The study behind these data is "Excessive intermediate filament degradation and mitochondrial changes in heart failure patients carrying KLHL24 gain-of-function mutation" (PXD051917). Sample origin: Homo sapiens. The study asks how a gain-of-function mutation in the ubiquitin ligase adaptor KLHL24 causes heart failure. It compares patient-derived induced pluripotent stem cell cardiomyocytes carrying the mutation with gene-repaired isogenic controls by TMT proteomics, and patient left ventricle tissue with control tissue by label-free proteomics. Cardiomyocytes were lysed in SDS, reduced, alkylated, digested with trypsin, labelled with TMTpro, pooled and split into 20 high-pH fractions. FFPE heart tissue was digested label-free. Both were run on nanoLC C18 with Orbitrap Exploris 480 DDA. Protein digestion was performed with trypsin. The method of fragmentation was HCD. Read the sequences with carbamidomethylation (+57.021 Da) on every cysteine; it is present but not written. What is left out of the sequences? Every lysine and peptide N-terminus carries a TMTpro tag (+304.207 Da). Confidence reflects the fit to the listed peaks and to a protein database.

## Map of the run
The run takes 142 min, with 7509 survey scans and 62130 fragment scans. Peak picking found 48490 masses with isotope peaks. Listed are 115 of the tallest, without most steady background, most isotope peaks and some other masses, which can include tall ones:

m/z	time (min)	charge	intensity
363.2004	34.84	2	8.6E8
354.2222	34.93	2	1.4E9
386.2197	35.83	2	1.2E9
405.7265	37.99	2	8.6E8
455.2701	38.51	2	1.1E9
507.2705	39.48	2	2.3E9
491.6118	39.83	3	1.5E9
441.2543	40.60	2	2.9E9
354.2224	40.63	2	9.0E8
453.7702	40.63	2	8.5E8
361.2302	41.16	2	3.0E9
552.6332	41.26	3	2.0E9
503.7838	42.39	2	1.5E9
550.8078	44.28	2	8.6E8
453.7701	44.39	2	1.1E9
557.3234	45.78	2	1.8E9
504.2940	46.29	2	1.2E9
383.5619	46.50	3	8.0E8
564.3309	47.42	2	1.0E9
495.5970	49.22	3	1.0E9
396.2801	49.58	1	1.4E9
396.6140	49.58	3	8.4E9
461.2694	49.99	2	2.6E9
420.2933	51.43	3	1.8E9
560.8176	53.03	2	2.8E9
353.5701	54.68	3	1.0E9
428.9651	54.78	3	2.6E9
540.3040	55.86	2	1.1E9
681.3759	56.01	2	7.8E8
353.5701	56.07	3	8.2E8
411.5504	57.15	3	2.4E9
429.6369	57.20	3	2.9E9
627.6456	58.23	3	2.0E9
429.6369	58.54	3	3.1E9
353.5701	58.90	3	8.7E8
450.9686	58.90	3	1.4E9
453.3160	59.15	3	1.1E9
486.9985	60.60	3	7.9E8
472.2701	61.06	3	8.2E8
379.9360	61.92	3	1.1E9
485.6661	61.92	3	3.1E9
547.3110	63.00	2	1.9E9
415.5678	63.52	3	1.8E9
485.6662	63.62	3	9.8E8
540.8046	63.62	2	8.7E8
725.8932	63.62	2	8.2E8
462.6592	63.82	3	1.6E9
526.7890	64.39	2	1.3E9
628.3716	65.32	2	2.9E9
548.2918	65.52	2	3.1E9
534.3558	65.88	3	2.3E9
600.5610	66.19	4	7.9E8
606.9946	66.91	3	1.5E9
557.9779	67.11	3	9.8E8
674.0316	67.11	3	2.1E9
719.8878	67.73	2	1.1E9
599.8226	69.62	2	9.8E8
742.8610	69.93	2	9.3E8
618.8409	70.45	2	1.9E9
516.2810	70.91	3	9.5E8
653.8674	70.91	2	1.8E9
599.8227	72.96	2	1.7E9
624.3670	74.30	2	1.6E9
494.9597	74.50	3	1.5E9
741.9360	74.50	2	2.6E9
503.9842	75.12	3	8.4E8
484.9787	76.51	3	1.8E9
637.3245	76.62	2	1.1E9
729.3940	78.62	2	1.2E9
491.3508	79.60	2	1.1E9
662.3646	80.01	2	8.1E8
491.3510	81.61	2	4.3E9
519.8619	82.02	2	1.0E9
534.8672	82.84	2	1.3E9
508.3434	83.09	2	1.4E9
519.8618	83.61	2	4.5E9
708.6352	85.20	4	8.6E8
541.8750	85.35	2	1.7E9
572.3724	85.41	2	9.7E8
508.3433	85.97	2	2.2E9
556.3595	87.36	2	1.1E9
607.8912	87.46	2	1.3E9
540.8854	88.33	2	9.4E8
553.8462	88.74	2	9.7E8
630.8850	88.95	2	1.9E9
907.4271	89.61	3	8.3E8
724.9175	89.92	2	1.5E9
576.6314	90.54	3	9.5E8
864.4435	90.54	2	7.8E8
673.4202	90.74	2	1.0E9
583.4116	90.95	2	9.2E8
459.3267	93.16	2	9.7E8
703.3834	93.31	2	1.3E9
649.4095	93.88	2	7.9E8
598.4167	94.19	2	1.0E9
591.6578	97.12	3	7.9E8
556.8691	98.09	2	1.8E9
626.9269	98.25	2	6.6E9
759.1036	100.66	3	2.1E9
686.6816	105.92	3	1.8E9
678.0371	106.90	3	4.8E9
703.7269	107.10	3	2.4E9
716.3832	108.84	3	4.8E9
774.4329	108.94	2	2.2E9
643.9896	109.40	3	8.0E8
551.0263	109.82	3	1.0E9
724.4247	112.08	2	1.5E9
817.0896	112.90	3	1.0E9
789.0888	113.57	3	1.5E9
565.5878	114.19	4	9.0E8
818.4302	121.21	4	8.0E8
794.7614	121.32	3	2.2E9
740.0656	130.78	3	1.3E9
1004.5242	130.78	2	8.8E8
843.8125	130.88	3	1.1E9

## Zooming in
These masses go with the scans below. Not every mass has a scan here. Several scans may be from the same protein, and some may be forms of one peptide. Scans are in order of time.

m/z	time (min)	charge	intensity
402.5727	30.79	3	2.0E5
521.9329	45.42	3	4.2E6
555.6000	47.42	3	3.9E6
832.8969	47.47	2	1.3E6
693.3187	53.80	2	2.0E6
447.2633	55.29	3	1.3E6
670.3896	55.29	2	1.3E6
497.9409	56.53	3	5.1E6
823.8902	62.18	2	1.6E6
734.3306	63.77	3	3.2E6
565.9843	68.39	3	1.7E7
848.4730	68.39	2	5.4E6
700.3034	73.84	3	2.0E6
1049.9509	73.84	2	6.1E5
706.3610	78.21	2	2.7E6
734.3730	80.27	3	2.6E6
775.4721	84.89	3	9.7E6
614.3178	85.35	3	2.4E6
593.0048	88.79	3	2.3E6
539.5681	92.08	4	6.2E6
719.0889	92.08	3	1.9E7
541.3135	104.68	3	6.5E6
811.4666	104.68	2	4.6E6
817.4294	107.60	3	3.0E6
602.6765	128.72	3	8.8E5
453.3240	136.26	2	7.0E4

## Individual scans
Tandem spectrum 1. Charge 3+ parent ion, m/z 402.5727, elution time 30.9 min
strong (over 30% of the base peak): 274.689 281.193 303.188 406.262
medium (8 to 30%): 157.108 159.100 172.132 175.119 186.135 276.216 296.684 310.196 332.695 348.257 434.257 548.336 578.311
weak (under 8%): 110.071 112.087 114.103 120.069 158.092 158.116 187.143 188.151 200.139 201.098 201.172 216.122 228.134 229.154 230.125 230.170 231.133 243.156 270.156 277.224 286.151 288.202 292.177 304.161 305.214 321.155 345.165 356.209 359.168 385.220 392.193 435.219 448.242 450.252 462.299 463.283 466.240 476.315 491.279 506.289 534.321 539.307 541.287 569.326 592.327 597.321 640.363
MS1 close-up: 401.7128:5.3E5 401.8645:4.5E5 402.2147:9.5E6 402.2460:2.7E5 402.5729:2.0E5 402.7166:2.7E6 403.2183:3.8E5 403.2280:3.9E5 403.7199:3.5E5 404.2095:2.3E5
Interpreted peaks: none
Top hit: not identified

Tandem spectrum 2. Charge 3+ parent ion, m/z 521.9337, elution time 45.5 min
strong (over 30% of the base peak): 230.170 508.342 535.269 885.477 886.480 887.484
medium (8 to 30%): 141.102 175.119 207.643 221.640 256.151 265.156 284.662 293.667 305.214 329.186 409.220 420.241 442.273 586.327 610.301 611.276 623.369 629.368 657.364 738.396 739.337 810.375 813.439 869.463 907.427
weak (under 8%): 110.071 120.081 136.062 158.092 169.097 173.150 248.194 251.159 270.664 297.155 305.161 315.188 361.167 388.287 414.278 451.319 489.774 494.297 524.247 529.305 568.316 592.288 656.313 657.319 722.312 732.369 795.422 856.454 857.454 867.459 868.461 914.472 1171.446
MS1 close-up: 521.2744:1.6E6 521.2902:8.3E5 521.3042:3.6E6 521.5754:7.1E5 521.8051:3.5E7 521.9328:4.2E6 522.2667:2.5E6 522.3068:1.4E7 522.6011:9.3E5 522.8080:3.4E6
Interpreted peaks:
imm(H) 110.07
imm(F) 120.08
y1-NH3 158.09
y1 175.12
b1++ 221.64
b2-H2O++ 256.15
b2++ 265.16
b3-H2O++ 284.66
b3++ 293.67
PAQ internal 297.16
y2-NH3 305.16
cleaved tag 305.21
b4++ 329.19
y6-H2O++ 361.17
y3 409.22
a1 414.28
b1 442.27
y4 524.25
b2 529.31
b3-H2O 568.32
b3 586.33
y5 611.28
a4 629.37
b4 657.36
y6-NH3 722.31
y6 739.34
y7 810.38
y8 907.43
Top hit: HSGAPAQSDSFR (secure, 99%)

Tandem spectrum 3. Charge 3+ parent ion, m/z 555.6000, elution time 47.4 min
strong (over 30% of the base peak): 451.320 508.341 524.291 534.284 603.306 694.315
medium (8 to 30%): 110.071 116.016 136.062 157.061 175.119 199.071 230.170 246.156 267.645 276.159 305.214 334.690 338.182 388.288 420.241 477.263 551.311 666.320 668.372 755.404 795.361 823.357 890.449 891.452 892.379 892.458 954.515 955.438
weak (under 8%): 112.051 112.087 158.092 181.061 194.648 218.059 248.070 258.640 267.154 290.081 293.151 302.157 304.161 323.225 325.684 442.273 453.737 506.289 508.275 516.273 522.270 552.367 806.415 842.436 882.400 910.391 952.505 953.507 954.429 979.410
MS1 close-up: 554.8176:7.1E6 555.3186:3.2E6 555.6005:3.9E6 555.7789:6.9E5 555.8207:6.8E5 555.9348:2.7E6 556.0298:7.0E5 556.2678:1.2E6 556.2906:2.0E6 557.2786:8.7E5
Interpreted peaks:
GC internal 218.06
SC internal 248.07
CE internal 290.08
cleaved tag 305.21
y3++ 334.69
b1 420.24
y1 451.32
b2 477.26
a3 506.29
y2 508.34
b3-H2O 516.27
b3 534.28
a4 666.32
y3 668.37
b4 694.32
y4 755.40
a5 795.36
b5 823.36
y5 842.44
a6 882.40
b6-H2O 892.38
b6 910.39
b7-H2O 979.41
Top hit: DGGCESSCGK (secure, 99%)

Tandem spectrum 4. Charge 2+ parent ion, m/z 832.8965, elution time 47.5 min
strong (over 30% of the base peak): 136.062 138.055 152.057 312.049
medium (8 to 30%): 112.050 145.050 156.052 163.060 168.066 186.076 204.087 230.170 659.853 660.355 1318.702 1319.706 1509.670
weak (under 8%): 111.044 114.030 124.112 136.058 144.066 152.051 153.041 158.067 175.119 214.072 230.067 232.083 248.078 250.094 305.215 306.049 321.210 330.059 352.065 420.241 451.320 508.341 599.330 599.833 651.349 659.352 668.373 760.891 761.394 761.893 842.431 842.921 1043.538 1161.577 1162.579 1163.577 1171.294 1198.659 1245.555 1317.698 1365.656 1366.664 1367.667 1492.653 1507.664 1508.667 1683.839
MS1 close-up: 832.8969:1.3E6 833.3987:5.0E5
The same neutral mass as scan 3, at another charge and at about the same time. Recurring here: that scan's b1, y1, y2, y3 and y5.
Interpreted peaks:
cleaved tag 305.22
b1 420.24
y1 451.32
y2 508.34
y3-NH3 651.35
y3 668.37
y5 842.43
y9 1245.56
Top hit: DGGCESSCGK (probable, 90%)

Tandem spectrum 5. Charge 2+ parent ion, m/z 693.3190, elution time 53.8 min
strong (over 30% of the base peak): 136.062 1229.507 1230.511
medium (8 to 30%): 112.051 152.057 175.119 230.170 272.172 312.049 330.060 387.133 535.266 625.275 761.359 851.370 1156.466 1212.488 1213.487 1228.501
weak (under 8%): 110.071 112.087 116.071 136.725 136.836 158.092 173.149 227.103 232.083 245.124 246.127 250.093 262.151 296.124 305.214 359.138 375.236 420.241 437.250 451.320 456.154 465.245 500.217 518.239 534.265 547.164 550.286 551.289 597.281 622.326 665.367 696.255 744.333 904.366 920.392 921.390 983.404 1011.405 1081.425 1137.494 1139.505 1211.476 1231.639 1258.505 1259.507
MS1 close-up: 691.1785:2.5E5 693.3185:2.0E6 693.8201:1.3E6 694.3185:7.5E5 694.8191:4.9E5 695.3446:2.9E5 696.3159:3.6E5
Interpreted peaks:
imm(R-NH3) 112.09
y1-NH3 158.09
y1 175.12
y2-NH3 245.12
y2 262.15
cleaved tag 305.21
y3 375.24
a1 437.25
b1 465.25
y4-NH3 518.24
y4 535.27
a2 597.28
b2 625.28
y6-NH3 744.33
y6 761.36
b4 851.37
y7-NH3 904.37
y7 921.39
a5 983.40
b5 1011.41
Top hit: CCPECISR (secure, 99%)

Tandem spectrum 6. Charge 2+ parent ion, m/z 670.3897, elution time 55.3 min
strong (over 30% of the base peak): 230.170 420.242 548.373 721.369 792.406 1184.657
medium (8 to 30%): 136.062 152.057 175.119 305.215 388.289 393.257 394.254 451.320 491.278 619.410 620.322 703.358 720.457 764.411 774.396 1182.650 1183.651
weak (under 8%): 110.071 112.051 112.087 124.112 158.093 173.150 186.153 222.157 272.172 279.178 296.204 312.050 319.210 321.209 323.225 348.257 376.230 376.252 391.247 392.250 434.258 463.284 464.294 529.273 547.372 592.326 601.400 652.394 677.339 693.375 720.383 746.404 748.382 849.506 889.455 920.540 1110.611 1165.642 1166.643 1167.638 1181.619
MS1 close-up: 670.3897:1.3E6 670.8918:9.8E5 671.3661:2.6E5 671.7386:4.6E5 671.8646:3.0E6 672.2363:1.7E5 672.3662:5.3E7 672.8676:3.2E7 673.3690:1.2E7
Interpreted peaks:
cleaved tag 305.22
a1 392.25
b1 420.24
y1 451.32
a2 463.28
b2 491.28
y2 548.37
a3 592.33
y3-H2O 601.40
y3 619.41
b3 620.32
a4 693.38
b4-H2O 703.36
y4 720.46
b4 721.37
a5 764.41
b5-H2O 774.40
b5 792.41
y5 849.51
b6 889.46
y6 920.54
Top hit: DAETAPK (secure, 99%)

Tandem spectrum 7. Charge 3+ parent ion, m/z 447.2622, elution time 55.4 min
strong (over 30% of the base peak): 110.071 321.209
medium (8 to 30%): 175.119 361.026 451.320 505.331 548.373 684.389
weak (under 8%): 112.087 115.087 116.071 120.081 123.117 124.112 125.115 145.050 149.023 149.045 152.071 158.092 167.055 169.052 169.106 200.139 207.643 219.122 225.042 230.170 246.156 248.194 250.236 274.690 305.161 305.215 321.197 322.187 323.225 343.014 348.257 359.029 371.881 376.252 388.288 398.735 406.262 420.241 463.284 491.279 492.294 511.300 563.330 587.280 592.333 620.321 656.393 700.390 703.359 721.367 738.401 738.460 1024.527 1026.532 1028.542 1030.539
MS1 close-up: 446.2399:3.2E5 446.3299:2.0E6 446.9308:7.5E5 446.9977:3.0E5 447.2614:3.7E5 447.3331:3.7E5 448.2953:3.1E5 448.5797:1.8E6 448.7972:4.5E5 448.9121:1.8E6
Same neutral mass as scan 6, at another charge and at about the same time. The peaks in common include scan 6's b1, b2, b3, b4, y1 and y2.
Interpreted peaks:
y2++ 274.69
cleaved tag 305.22
b1 420.24
y1 451.32
a2 463.28
b2 491.28
y2 548.37
b3 620.32
b4-H2O 703.36
b4 721.37
Top hit: DAETAPK (probable, 90%)

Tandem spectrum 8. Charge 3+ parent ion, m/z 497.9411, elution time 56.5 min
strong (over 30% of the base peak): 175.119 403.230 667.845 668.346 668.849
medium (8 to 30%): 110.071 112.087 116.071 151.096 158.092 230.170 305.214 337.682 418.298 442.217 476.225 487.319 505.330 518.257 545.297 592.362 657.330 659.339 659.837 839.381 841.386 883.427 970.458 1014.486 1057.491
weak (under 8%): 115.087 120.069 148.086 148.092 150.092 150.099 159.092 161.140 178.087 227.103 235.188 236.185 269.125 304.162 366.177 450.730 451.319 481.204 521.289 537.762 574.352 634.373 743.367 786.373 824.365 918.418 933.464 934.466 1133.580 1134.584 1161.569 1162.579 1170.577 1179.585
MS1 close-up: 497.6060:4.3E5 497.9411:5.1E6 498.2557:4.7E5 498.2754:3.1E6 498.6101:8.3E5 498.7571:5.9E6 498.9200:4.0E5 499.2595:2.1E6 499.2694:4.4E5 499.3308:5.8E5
Interpreted peaks:
imm(R-NH3) 112.09
y1-NH3 158.09
y1 175.12
PE internal 227.10
y2 304.16
cleaved tag 305.21
y5++ 337.68
y3 403.23
b1 418.30
y7-NH3++ 442.22
y7++ 450.73
b2-H2O 487.32
b2 505.33
y4 518.26
y9++ 537.76
b7++ 545.30
b3-H2O 574.35
b3 592.36
y5-NH3 657.33
y6-NH3 786.37
y7-NH3 883.43
y8-NH3 970.46
y9-NH3 1057.49
Top hit: LSSPERDVER (secure, 99%)

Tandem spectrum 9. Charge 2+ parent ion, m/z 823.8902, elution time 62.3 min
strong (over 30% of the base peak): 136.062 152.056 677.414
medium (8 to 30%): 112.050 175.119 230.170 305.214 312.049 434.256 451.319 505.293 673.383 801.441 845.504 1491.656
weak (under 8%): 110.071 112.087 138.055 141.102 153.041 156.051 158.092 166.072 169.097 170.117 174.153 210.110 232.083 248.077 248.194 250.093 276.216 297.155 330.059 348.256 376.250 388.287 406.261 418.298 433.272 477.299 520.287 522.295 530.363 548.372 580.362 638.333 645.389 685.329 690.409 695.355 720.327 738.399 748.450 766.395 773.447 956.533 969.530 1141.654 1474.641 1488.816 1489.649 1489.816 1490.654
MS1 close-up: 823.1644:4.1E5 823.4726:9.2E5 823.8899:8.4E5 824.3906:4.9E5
Interpreted peaks:
imm(R-NH3) 112.09
y1-NH3 158.09
y1 175.12
cleaved tag 305.21
b3 685.33
y7 720.33
Top hit: YGCIENTGTGDR (probable, 90%)
Probably co-isolated: EAPAQPAPEK [z=2] - y1 451.32, b2 505.29, y2 580.36, b4 673.38, y3 677.41, y4 748.45, b5 801.44, y5 845.50, b7 969.53, y8 1141.65

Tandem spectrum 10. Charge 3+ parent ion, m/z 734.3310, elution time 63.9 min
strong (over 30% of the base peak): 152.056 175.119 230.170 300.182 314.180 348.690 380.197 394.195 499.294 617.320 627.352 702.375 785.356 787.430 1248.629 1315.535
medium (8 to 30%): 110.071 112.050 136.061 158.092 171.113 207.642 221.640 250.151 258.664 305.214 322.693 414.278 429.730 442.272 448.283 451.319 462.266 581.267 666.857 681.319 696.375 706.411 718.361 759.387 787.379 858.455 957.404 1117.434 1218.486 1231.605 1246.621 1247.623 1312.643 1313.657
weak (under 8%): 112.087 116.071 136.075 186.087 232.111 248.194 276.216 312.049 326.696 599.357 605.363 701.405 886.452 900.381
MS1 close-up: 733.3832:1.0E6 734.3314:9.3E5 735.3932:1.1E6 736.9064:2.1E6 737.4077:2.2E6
Interpreted peaks:
imm(H) 110.07
imm(R-NH3) 112.09
imm(Y) 136.08
y1-NH3 158.09
y1 175.12
b1++ 221.64
b2++ 250.15
cleaved tag 305.21
b3++ 314.18
b4++ 394.20
a1 414.28
b1 442.27
b2 499.29
y4 581.27
a3 599.36
b3 627.35
a4 759.39
y6 785.36
b4 787.38
a5 858.46
b5 886.45
y7 900.38
y8 957.40
y9 1117.43
y10 1218.49
y11 1315.54
Top hit: HGQCVPTCGDGFYQDR (secure, 99%)

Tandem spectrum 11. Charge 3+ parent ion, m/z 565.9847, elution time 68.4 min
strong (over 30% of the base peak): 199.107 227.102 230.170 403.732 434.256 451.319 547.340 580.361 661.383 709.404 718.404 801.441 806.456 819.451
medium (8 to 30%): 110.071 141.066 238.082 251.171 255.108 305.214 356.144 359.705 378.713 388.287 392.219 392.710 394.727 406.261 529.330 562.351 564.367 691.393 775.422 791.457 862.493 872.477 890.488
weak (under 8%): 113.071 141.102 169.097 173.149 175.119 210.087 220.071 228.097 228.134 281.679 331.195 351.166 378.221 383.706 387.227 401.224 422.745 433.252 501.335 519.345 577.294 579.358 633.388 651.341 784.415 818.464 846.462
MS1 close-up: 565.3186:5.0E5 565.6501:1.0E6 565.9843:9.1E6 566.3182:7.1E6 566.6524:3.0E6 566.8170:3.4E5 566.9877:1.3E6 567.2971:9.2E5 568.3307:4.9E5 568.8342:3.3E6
Interpreted peaks:
AP-CO internal 141.10
AP internal 169.10
PE-CO internal 199.11
PE internal 227.10
LN internal 228.13
y2-H2O++ 281.68
cleaved tag 305.21
PEE internal 356.14
y4-H2O++ 394.73
y4++ 403.73
a1 406.26
b1 434.26
y1 451.32
a2 519.35
b2-H2O 529.33
b2 547.34
y2-H2O 562.35
y2 580.36
a3 633.39
b3 661.38
y3-H2O 691.39
y3 709.40
b4 718.40
a5 791.46
b5-H2O 801.44
y4 806.46
b5 819.45
a6 862.49
b6-H2O 872.48
b6 890.49
Top hit: ELNGTAPEEK (secure, 99%)

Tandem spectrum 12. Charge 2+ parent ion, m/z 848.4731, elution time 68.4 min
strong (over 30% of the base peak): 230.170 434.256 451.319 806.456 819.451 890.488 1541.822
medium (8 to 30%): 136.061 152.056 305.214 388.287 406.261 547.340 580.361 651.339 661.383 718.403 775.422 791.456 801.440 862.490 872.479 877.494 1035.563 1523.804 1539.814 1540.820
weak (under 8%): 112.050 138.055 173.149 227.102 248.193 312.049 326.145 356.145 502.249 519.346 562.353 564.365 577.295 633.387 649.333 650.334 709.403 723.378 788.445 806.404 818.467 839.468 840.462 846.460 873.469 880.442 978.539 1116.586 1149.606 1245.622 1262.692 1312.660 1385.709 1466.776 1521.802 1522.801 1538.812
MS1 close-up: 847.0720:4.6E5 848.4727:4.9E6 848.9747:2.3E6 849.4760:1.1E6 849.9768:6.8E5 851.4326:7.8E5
Same neutral mass as scan 11, in a different charge state and at about the same time. Shared peaks include scan 11's b3, b4, b5, b6, y1, y2, y3 and y4.
Interpreted peaks:
PE internal 227.10
cleaved tag 305.21
PEE internal 356.15
a1 406.26
b1 434.26
y1 451.32
a2 519.35
b2 547.34
y2-H2O 562.35
y2 580.36
a3 633.39
b3 661.38
y3 709.40
b4 718.40
y4-H2O 788.45
a5 791.46
b5-H2O 801.44
y4 806.46
b5 819.45
prec-H2O++ 839.47
a6 862.49
b6-H2O 872.48
b6-NH3 873.47
y5 877.49
b6 890.49
y6 978.54
y7 1035.56
b8 1116.59
y8 1149.61
b9 1245.62
y9 1262.69
Top hit: ELNGTAPEEK (secure, 99%)

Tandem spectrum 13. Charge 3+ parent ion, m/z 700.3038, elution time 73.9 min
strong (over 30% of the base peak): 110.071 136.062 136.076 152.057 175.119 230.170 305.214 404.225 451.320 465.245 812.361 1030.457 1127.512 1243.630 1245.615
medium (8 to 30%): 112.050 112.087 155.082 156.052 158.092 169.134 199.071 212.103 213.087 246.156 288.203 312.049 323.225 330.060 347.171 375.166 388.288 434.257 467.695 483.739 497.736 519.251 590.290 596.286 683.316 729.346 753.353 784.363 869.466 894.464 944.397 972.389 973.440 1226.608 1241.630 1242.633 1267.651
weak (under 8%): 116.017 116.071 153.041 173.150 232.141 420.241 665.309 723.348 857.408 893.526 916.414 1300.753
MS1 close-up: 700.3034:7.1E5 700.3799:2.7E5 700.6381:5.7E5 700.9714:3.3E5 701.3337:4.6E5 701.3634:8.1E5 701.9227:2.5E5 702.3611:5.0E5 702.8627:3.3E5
Interpreted peaks:
imm(R-NH3) 112.09
imm(Y) 136.08
y1-NH3 158.09
y1 175.12
PGG internal 212.10
y2 232.14
cleaved tag 305.21
PGGY internal 375.17
y4 404.23
b1 465.25
y5 519.25
y6 590.29
b2 596.29
b3-H2O 665.31
b3 683.32
y7 753.35
a4 784.36
b4 812.36
y8 916.41
a5 944.40
b5 972.39
y9 973.44
y10 1030.46
y11 1127.51
Top hit: CMSECPGGYYADATGR (secure, 99%)

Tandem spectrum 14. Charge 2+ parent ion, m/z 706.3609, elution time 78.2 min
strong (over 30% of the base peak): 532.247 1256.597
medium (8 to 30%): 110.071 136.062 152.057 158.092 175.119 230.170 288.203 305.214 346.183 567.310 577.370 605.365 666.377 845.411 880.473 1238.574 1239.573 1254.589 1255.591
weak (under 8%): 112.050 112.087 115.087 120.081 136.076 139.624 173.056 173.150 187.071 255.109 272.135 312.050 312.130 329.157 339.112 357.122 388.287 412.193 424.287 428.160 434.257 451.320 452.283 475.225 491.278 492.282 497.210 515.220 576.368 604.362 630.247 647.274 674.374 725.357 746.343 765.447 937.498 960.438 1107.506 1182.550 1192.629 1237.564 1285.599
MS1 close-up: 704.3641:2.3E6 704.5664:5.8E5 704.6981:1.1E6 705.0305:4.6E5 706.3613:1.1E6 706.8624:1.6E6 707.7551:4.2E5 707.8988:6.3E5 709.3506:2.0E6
Interpreted peaks:
imm(R-NH3) 112.09
imm(F) 120.08
y1-NH3 158.09
DG internal 173.06
y1 175.12
GE internal 187.07
y2-NH3 272.14
cleaved tag 305.21
y3-NH3 329.16
y3 346.18
a1 424.29
b1 452.28
y4 475.23
y5-NH3 515.22
y5 532.25
b2 567.31
y6-NH3 630.25
y6 647.27
b3 666.38
y7 746.34
b4 765.45
y8 845.41
b5 880.47
b6 937.50
y9 960.44
Top hit: FDVVDGEGNR (secure, 99%)

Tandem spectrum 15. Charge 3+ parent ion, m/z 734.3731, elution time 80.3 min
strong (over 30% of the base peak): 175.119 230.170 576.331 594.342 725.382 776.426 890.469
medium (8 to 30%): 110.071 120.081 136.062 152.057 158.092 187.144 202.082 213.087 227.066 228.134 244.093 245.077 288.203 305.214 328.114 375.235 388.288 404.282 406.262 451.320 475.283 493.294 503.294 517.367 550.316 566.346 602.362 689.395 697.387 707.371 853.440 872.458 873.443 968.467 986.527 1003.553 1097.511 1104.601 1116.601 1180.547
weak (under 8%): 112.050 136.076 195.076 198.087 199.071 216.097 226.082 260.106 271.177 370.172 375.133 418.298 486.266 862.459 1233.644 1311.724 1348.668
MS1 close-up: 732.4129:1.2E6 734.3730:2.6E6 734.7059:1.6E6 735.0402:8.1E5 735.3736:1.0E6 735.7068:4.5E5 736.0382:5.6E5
Interpreted peaks:
y1-NH3 158.09
y1 175.12
QS-H2O internal 198.09
NS internal 202.08
QS internal 216.10
DE-H2O internal 227.07
LN internal 228.13
QD internal 244.09
DE internal 245.08
MQ internal 260.11
y2-NH3 271.18
y2 288.20
cleaved tag 305.21
MQD internal 375.13
y3 375.24
b1 406.26
b2-H2O 475.28
y4-NH3 486.27
b2 493.29
y4 503.29
a3 566.35
b3-H2O 576.33
b3 594.34
y5 602.36
y6 689.40
a4 697.39
b4-H2O 707.37
b4 725.38
y7 776.43
b5 853.44
y8-H2O 872.46
y8-NH3 873.44
y8 890.47
b6 968.47
y9-NH3 986.53
y9 1003.55
b7 1097.51
y10 1104.60
b8-H2O 1180.55
y11 1233.64
y12 1348.67
Top hit: TSTMQDETLNSSVQSIR (secure, 99%)

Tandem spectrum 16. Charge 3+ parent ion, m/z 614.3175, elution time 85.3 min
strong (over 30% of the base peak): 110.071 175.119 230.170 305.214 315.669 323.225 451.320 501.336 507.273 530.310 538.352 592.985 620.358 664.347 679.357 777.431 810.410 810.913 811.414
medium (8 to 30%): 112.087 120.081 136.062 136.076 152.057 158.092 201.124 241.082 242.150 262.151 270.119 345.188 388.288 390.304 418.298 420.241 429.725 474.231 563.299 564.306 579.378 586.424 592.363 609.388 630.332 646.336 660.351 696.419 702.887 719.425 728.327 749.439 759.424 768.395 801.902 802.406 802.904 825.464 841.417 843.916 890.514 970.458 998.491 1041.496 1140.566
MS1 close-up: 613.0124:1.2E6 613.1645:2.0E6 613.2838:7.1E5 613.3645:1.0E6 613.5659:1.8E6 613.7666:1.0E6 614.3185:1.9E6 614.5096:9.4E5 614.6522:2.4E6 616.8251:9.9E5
Interpreted peaks:
imm(R-NH3) 112.09
y1-NH3 158.09
y1 175.12
y2 262.15
cleaved tag 305.21
y3-CH4SO 345.19
b1 420.24
y4-CH4SO 474.23
b2 507.27
a3 592.36
prec-CH4SO+++ 592.99
b3 620.36
y5-CH4SO 630.33
b4 719.43
Top hit: DSIVAELDREM(ox)SR (probable, 90%)

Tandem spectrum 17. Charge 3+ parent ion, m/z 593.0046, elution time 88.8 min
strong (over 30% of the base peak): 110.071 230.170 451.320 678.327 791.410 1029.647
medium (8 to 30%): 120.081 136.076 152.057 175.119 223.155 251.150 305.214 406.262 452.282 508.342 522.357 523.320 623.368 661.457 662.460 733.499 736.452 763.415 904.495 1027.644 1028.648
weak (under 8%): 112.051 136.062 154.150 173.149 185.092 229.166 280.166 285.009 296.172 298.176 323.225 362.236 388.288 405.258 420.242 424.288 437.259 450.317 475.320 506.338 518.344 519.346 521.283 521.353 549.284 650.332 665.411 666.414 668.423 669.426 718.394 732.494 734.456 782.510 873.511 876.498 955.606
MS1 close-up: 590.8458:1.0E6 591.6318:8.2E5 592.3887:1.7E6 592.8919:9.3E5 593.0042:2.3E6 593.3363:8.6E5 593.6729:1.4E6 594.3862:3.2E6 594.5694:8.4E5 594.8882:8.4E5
Interpreted peaks:
imm(H) 110.07
IH-CO internal 223.16
IH internal 251.15
cleaved tag 305.21
b1 420.24
y5++ 437.26
y1 451.32
y2 508.34
b6++ 521.28
b2 549.28
y3 623.37
a3 650.33
b3 678.33
y4 736.45
a4 763.42
b4 791.41
y5 873.51
a5 876.50
b5 904.50
Top hit: DEELIHLDGK (secure, 99%)

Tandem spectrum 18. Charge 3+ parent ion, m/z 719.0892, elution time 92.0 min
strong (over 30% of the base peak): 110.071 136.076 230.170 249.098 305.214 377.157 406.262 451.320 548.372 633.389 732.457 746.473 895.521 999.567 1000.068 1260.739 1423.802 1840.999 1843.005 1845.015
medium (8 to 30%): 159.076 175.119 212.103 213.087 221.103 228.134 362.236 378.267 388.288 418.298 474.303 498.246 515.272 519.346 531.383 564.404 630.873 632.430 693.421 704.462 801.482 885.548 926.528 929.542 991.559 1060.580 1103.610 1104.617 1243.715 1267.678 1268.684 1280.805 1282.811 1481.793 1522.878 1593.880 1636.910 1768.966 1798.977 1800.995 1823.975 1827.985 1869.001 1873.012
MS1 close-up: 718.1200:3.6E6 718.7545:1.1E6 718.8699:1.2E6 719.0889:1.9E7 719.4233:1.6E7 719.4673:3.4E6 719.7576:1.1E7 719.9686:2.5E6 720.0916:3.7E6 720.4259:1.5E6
Interpreted peaks:
imm(Y) 136.08
cleaved tag 305.21
a1 378.27
b1 406.26
y1 451.32
PNFR internal 515.27
b2 519.35
y2 548.37
y8++ 630.87
b3 633.39
a4 704.46
b4 732.46
y4 746.47
y5-NH3 885.55
b5 895.52
y8-NH3 1243.72
y8 1260.74
y9 1423.80
y10 1522.88
y11 1636.91
Top hit: TINVYPNFRPTPK (secure, 99%)

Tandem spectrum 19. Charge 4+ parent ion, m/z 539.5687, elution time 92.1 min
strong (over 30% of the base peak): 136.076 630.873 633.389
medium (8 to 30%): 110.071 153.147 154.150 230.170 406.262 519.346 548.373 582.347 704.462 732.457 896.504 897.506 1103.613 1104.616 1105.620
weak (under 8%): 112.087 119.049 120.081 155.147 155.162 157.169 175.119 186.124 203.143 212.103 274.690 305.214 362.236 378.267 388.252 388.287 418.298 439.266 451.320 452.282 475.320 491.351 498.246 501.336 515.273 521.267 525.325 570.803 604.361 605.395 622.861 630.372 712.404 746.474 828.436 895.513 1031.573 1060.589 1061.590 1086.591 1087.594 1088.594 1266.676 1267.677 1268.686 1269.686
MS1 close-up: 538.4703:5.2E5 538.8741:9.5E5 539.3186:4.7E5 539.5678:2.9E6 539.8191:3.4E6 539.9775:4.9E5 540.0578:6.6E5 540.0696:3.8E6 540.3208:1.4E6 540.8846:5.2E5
Same neutral mass as scan 18, at another charge and at about the same time. Shared peaks include scan 18's b2, b3, b4, b5, y1, y2, y4 and y8++.
Interpreted peaks:
imm(R-NH3) 112.09
imm(F) 120.08
imm(Y) 136.08
PN internal 212.10
y2++ 274.69
cleaved tag 305.21
a1 378.27
b1 406.26
y1 451.32
a2 491.35
b2-H2O 501.34
PNFR internal 515.27
b2 519.35
y6++ 525.33
y2 548.37
y7++ 582.35
a3 605.40
y8++ 630.87
b3 633.39
a4 704.46
y9++ 712.40
b4 732.46
y4 746.47
b5 895.51
Top hit: TINVYPNFRPTPK (secure, 99%)

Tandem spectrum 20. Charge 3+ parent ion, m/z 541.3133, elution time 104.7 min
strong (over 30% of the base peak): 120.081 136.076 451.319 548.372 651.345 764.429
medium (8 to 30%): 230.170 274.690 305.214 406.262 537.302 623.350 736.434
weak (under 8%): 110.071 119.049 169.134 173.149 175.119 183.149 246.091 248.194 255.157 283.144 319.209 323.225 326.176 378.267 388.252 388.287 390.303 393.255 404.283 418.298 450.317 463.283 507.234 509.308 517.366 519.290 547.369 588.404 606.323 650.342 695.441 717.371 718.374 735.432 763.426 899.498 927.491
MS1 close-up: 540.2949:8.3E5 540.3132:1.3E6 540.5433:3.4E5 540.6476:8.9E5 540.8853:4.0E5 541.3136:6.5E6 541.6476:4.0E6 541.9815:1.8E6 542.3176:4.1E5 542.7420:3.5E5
Interpreted peaks:
imm(F) 120.08
imm(Y) 136.08
MN internal 246.09
y2++ 274.69
cleaved tag 305.21
a1 378.27
b1 406.26
y1 451.32
a2 509.31
b2-H2O 519.29
b2 537.30
y2 548.37
a3 623.35
b3 651.35
y3 695.44
a4 736.43
b4 764.43
a5 899.50
b5 927.49
Top hit: TMNIYFPK (secure, 99%)

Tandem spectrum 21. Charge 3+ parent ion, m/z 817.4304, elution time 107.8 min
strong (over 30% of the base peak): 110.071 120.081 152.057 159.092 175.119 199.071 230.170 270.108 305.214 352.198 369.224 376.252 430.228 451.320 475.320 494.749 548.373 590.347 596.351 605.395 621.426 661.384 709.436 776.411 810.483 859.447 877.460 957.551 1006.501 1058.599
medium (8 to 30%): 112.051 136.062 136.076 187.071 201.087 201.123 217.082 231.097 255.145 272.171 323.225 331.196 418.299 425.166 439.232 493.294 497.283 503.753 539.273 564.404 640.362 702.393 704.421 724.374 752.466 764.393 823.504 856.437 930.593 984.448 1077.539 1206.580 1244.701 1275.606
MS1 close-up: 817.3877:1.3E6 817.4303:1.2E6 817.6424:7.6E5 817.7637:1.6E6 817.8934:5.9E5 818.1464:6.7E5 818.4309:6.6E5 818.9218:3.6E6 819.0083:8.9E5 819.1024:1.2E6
Interpreted peaks:
imm(F) 120.08
y1 175.12
DA internal 187.07
DT-H2O internal 199.07
EA internal 201.09
VT internal 201.12
DT internal 217.08
TE internal 231.10
y2-NH3 255.15
y2 272.17
cleaved tag 305.21
y3-NH3 352.20
y3 369.22
b1 376.25
b2 475.32
y4 497.28
b3 590.35
y5 596.35
b4 661.38
y6 709.44
b5 776.41
y7 810.48
b6-H2O 859.45
b6 877.46
y8 957.55
b7 1006.50
y9 1058.60
b8 1077.54
b9 1206.58
y11 1244.70
b10-H2O 1275.61
Top hit: AVDADTEAESVTFTIVQPPR (secure, 99%)

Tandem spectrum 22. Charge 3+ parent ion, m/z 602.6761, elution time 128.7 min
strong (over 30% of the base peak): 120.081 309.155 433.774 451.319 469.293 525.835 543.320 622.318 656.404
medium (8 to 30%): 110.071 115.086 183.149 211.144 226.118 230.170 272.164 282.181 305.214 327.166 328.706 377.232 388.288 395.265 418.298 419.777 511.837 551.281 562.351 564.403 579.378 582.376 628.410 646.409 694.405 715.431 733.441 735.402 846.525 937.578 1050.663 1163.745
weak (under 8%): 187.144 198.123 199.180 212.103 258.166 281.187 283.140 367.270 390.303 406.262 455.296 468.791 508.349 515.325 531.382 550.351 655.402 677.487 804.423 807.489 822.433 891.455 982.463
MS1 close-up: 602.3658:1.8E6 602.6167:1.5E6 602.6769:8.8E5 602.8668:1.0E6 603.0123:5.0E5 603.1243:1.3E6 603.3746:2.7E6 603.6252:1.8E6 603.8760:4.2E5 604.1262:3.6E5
Interpreted peaks:
imm(F) 120.08
cleaved tag 305.21
y1 451.32
b2 551.28
y2 564.40
b3 622.32
y3 677.49
b4 735.40
b5-H2O 804.42
b5 822.43
b6 982.46
Top hit: MDALSCFLIK (secure, 99%)

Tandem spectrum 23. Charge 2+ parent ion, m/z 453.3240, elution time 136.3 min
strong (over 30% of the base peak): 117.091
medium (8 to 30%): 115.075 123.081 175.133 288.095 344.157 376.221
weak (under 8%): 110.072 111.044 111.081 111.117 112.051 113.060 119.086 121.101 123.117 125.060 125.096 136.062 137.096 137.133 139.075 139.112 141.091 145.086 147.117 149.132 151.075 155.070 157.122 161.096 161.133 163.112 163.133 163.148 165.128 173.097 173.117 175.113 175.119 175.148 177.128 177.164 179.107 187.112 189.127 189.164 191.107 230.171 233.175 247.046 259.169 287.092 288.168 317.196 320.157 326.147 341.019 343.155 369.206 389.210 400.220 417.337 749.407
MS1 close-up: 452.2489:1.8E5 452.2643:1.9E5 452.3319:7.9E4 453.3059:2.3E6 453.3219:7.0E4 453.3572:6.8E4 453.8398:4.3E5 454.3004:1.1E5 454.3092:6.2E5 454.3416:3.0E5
Interpreted peaks: none
Top hit: none found

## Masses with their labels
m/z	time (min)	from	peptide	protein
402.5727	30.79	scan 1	unknown	-
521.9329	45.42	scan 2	HSGAPAQSDSFR	FRAS1
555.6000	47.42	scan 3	DGGCESSCGK	FRAS1
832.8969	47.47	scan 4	DGGCESSCGK	FRAS1
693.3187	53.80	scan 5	CCPECISR	FRAS1
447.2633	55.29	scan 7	DAETAPK	FRAS1
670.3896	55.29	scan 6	DAETAPK	FRAS1
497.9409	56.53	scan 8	LSSPERDVER	COPE
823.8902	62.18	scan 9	YGCIENTGTGDR	FRAS1
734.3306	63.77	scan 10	HGQCVPTCGDGFYQDR	FRAS1
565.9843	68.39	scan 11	ELNGTAPEEK	PLAA
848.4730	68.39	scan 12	ELNGTAPEEK	PLAA
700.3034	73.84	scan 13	CMSECPGGYYADATGR	FRAS1
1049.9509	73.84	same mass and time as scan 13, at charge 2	CMSECPGGYYADATGR	FRAS1
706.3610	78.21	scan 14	FDVVDGEGNR	FRAS1
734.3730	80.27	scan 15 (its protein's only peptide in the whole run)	TSTMQDETLNSSVQSIR	ELF1 (rests on one peptide)
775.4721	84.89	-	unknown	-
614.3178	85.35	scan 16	DSIVAELDREM(ox)SR	COPE
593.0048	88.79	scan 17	DEELIHLDGK	FRAS1
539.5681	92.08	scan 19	TINVYPNFRPTPK	NDUFB4
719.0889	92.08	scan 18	TINVYPNFRPTPK	NDUFB4
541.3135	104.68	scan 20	TMNIYFPK	PLAA
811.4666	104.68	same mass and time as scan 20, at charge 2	TMNIYFPK	PLAA
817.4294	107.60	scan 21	AVDADTEAESVTFTIVQPPR	FRAS1
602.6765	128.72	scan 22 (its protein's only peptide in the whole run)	MDALSCFLIK	TANC1 (rests on one peptide)
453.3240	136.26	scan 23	unknown	-

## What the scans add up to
- Scans 2, 3, 4, 5, 6, 7, 9, 10, 13, 14, 17 and 21: 10 peptides of Extracellular matrix organizing protein FRAS1 (FRAS1, Q86XX4). These scans cover residues 328-345, 492-507, 540-549, 589-604, 1423-1434, 1622-1628, 1880-1891, 2174-2183 and 2337-2356 of its 4008 residues.
- Scans 8 and 16: 2 peptides of Coatomer subunit epsilon (COPE, O14579). These scans cover residues 43-52 and 98-110 of its 308 residues.
- Scans 11, 12 and 20: 2 peptides of Phospholipase A-2-activating protein (PLAA, Q9Y263). These scans cover residues 530-537 and 557-566 of its 795 residues.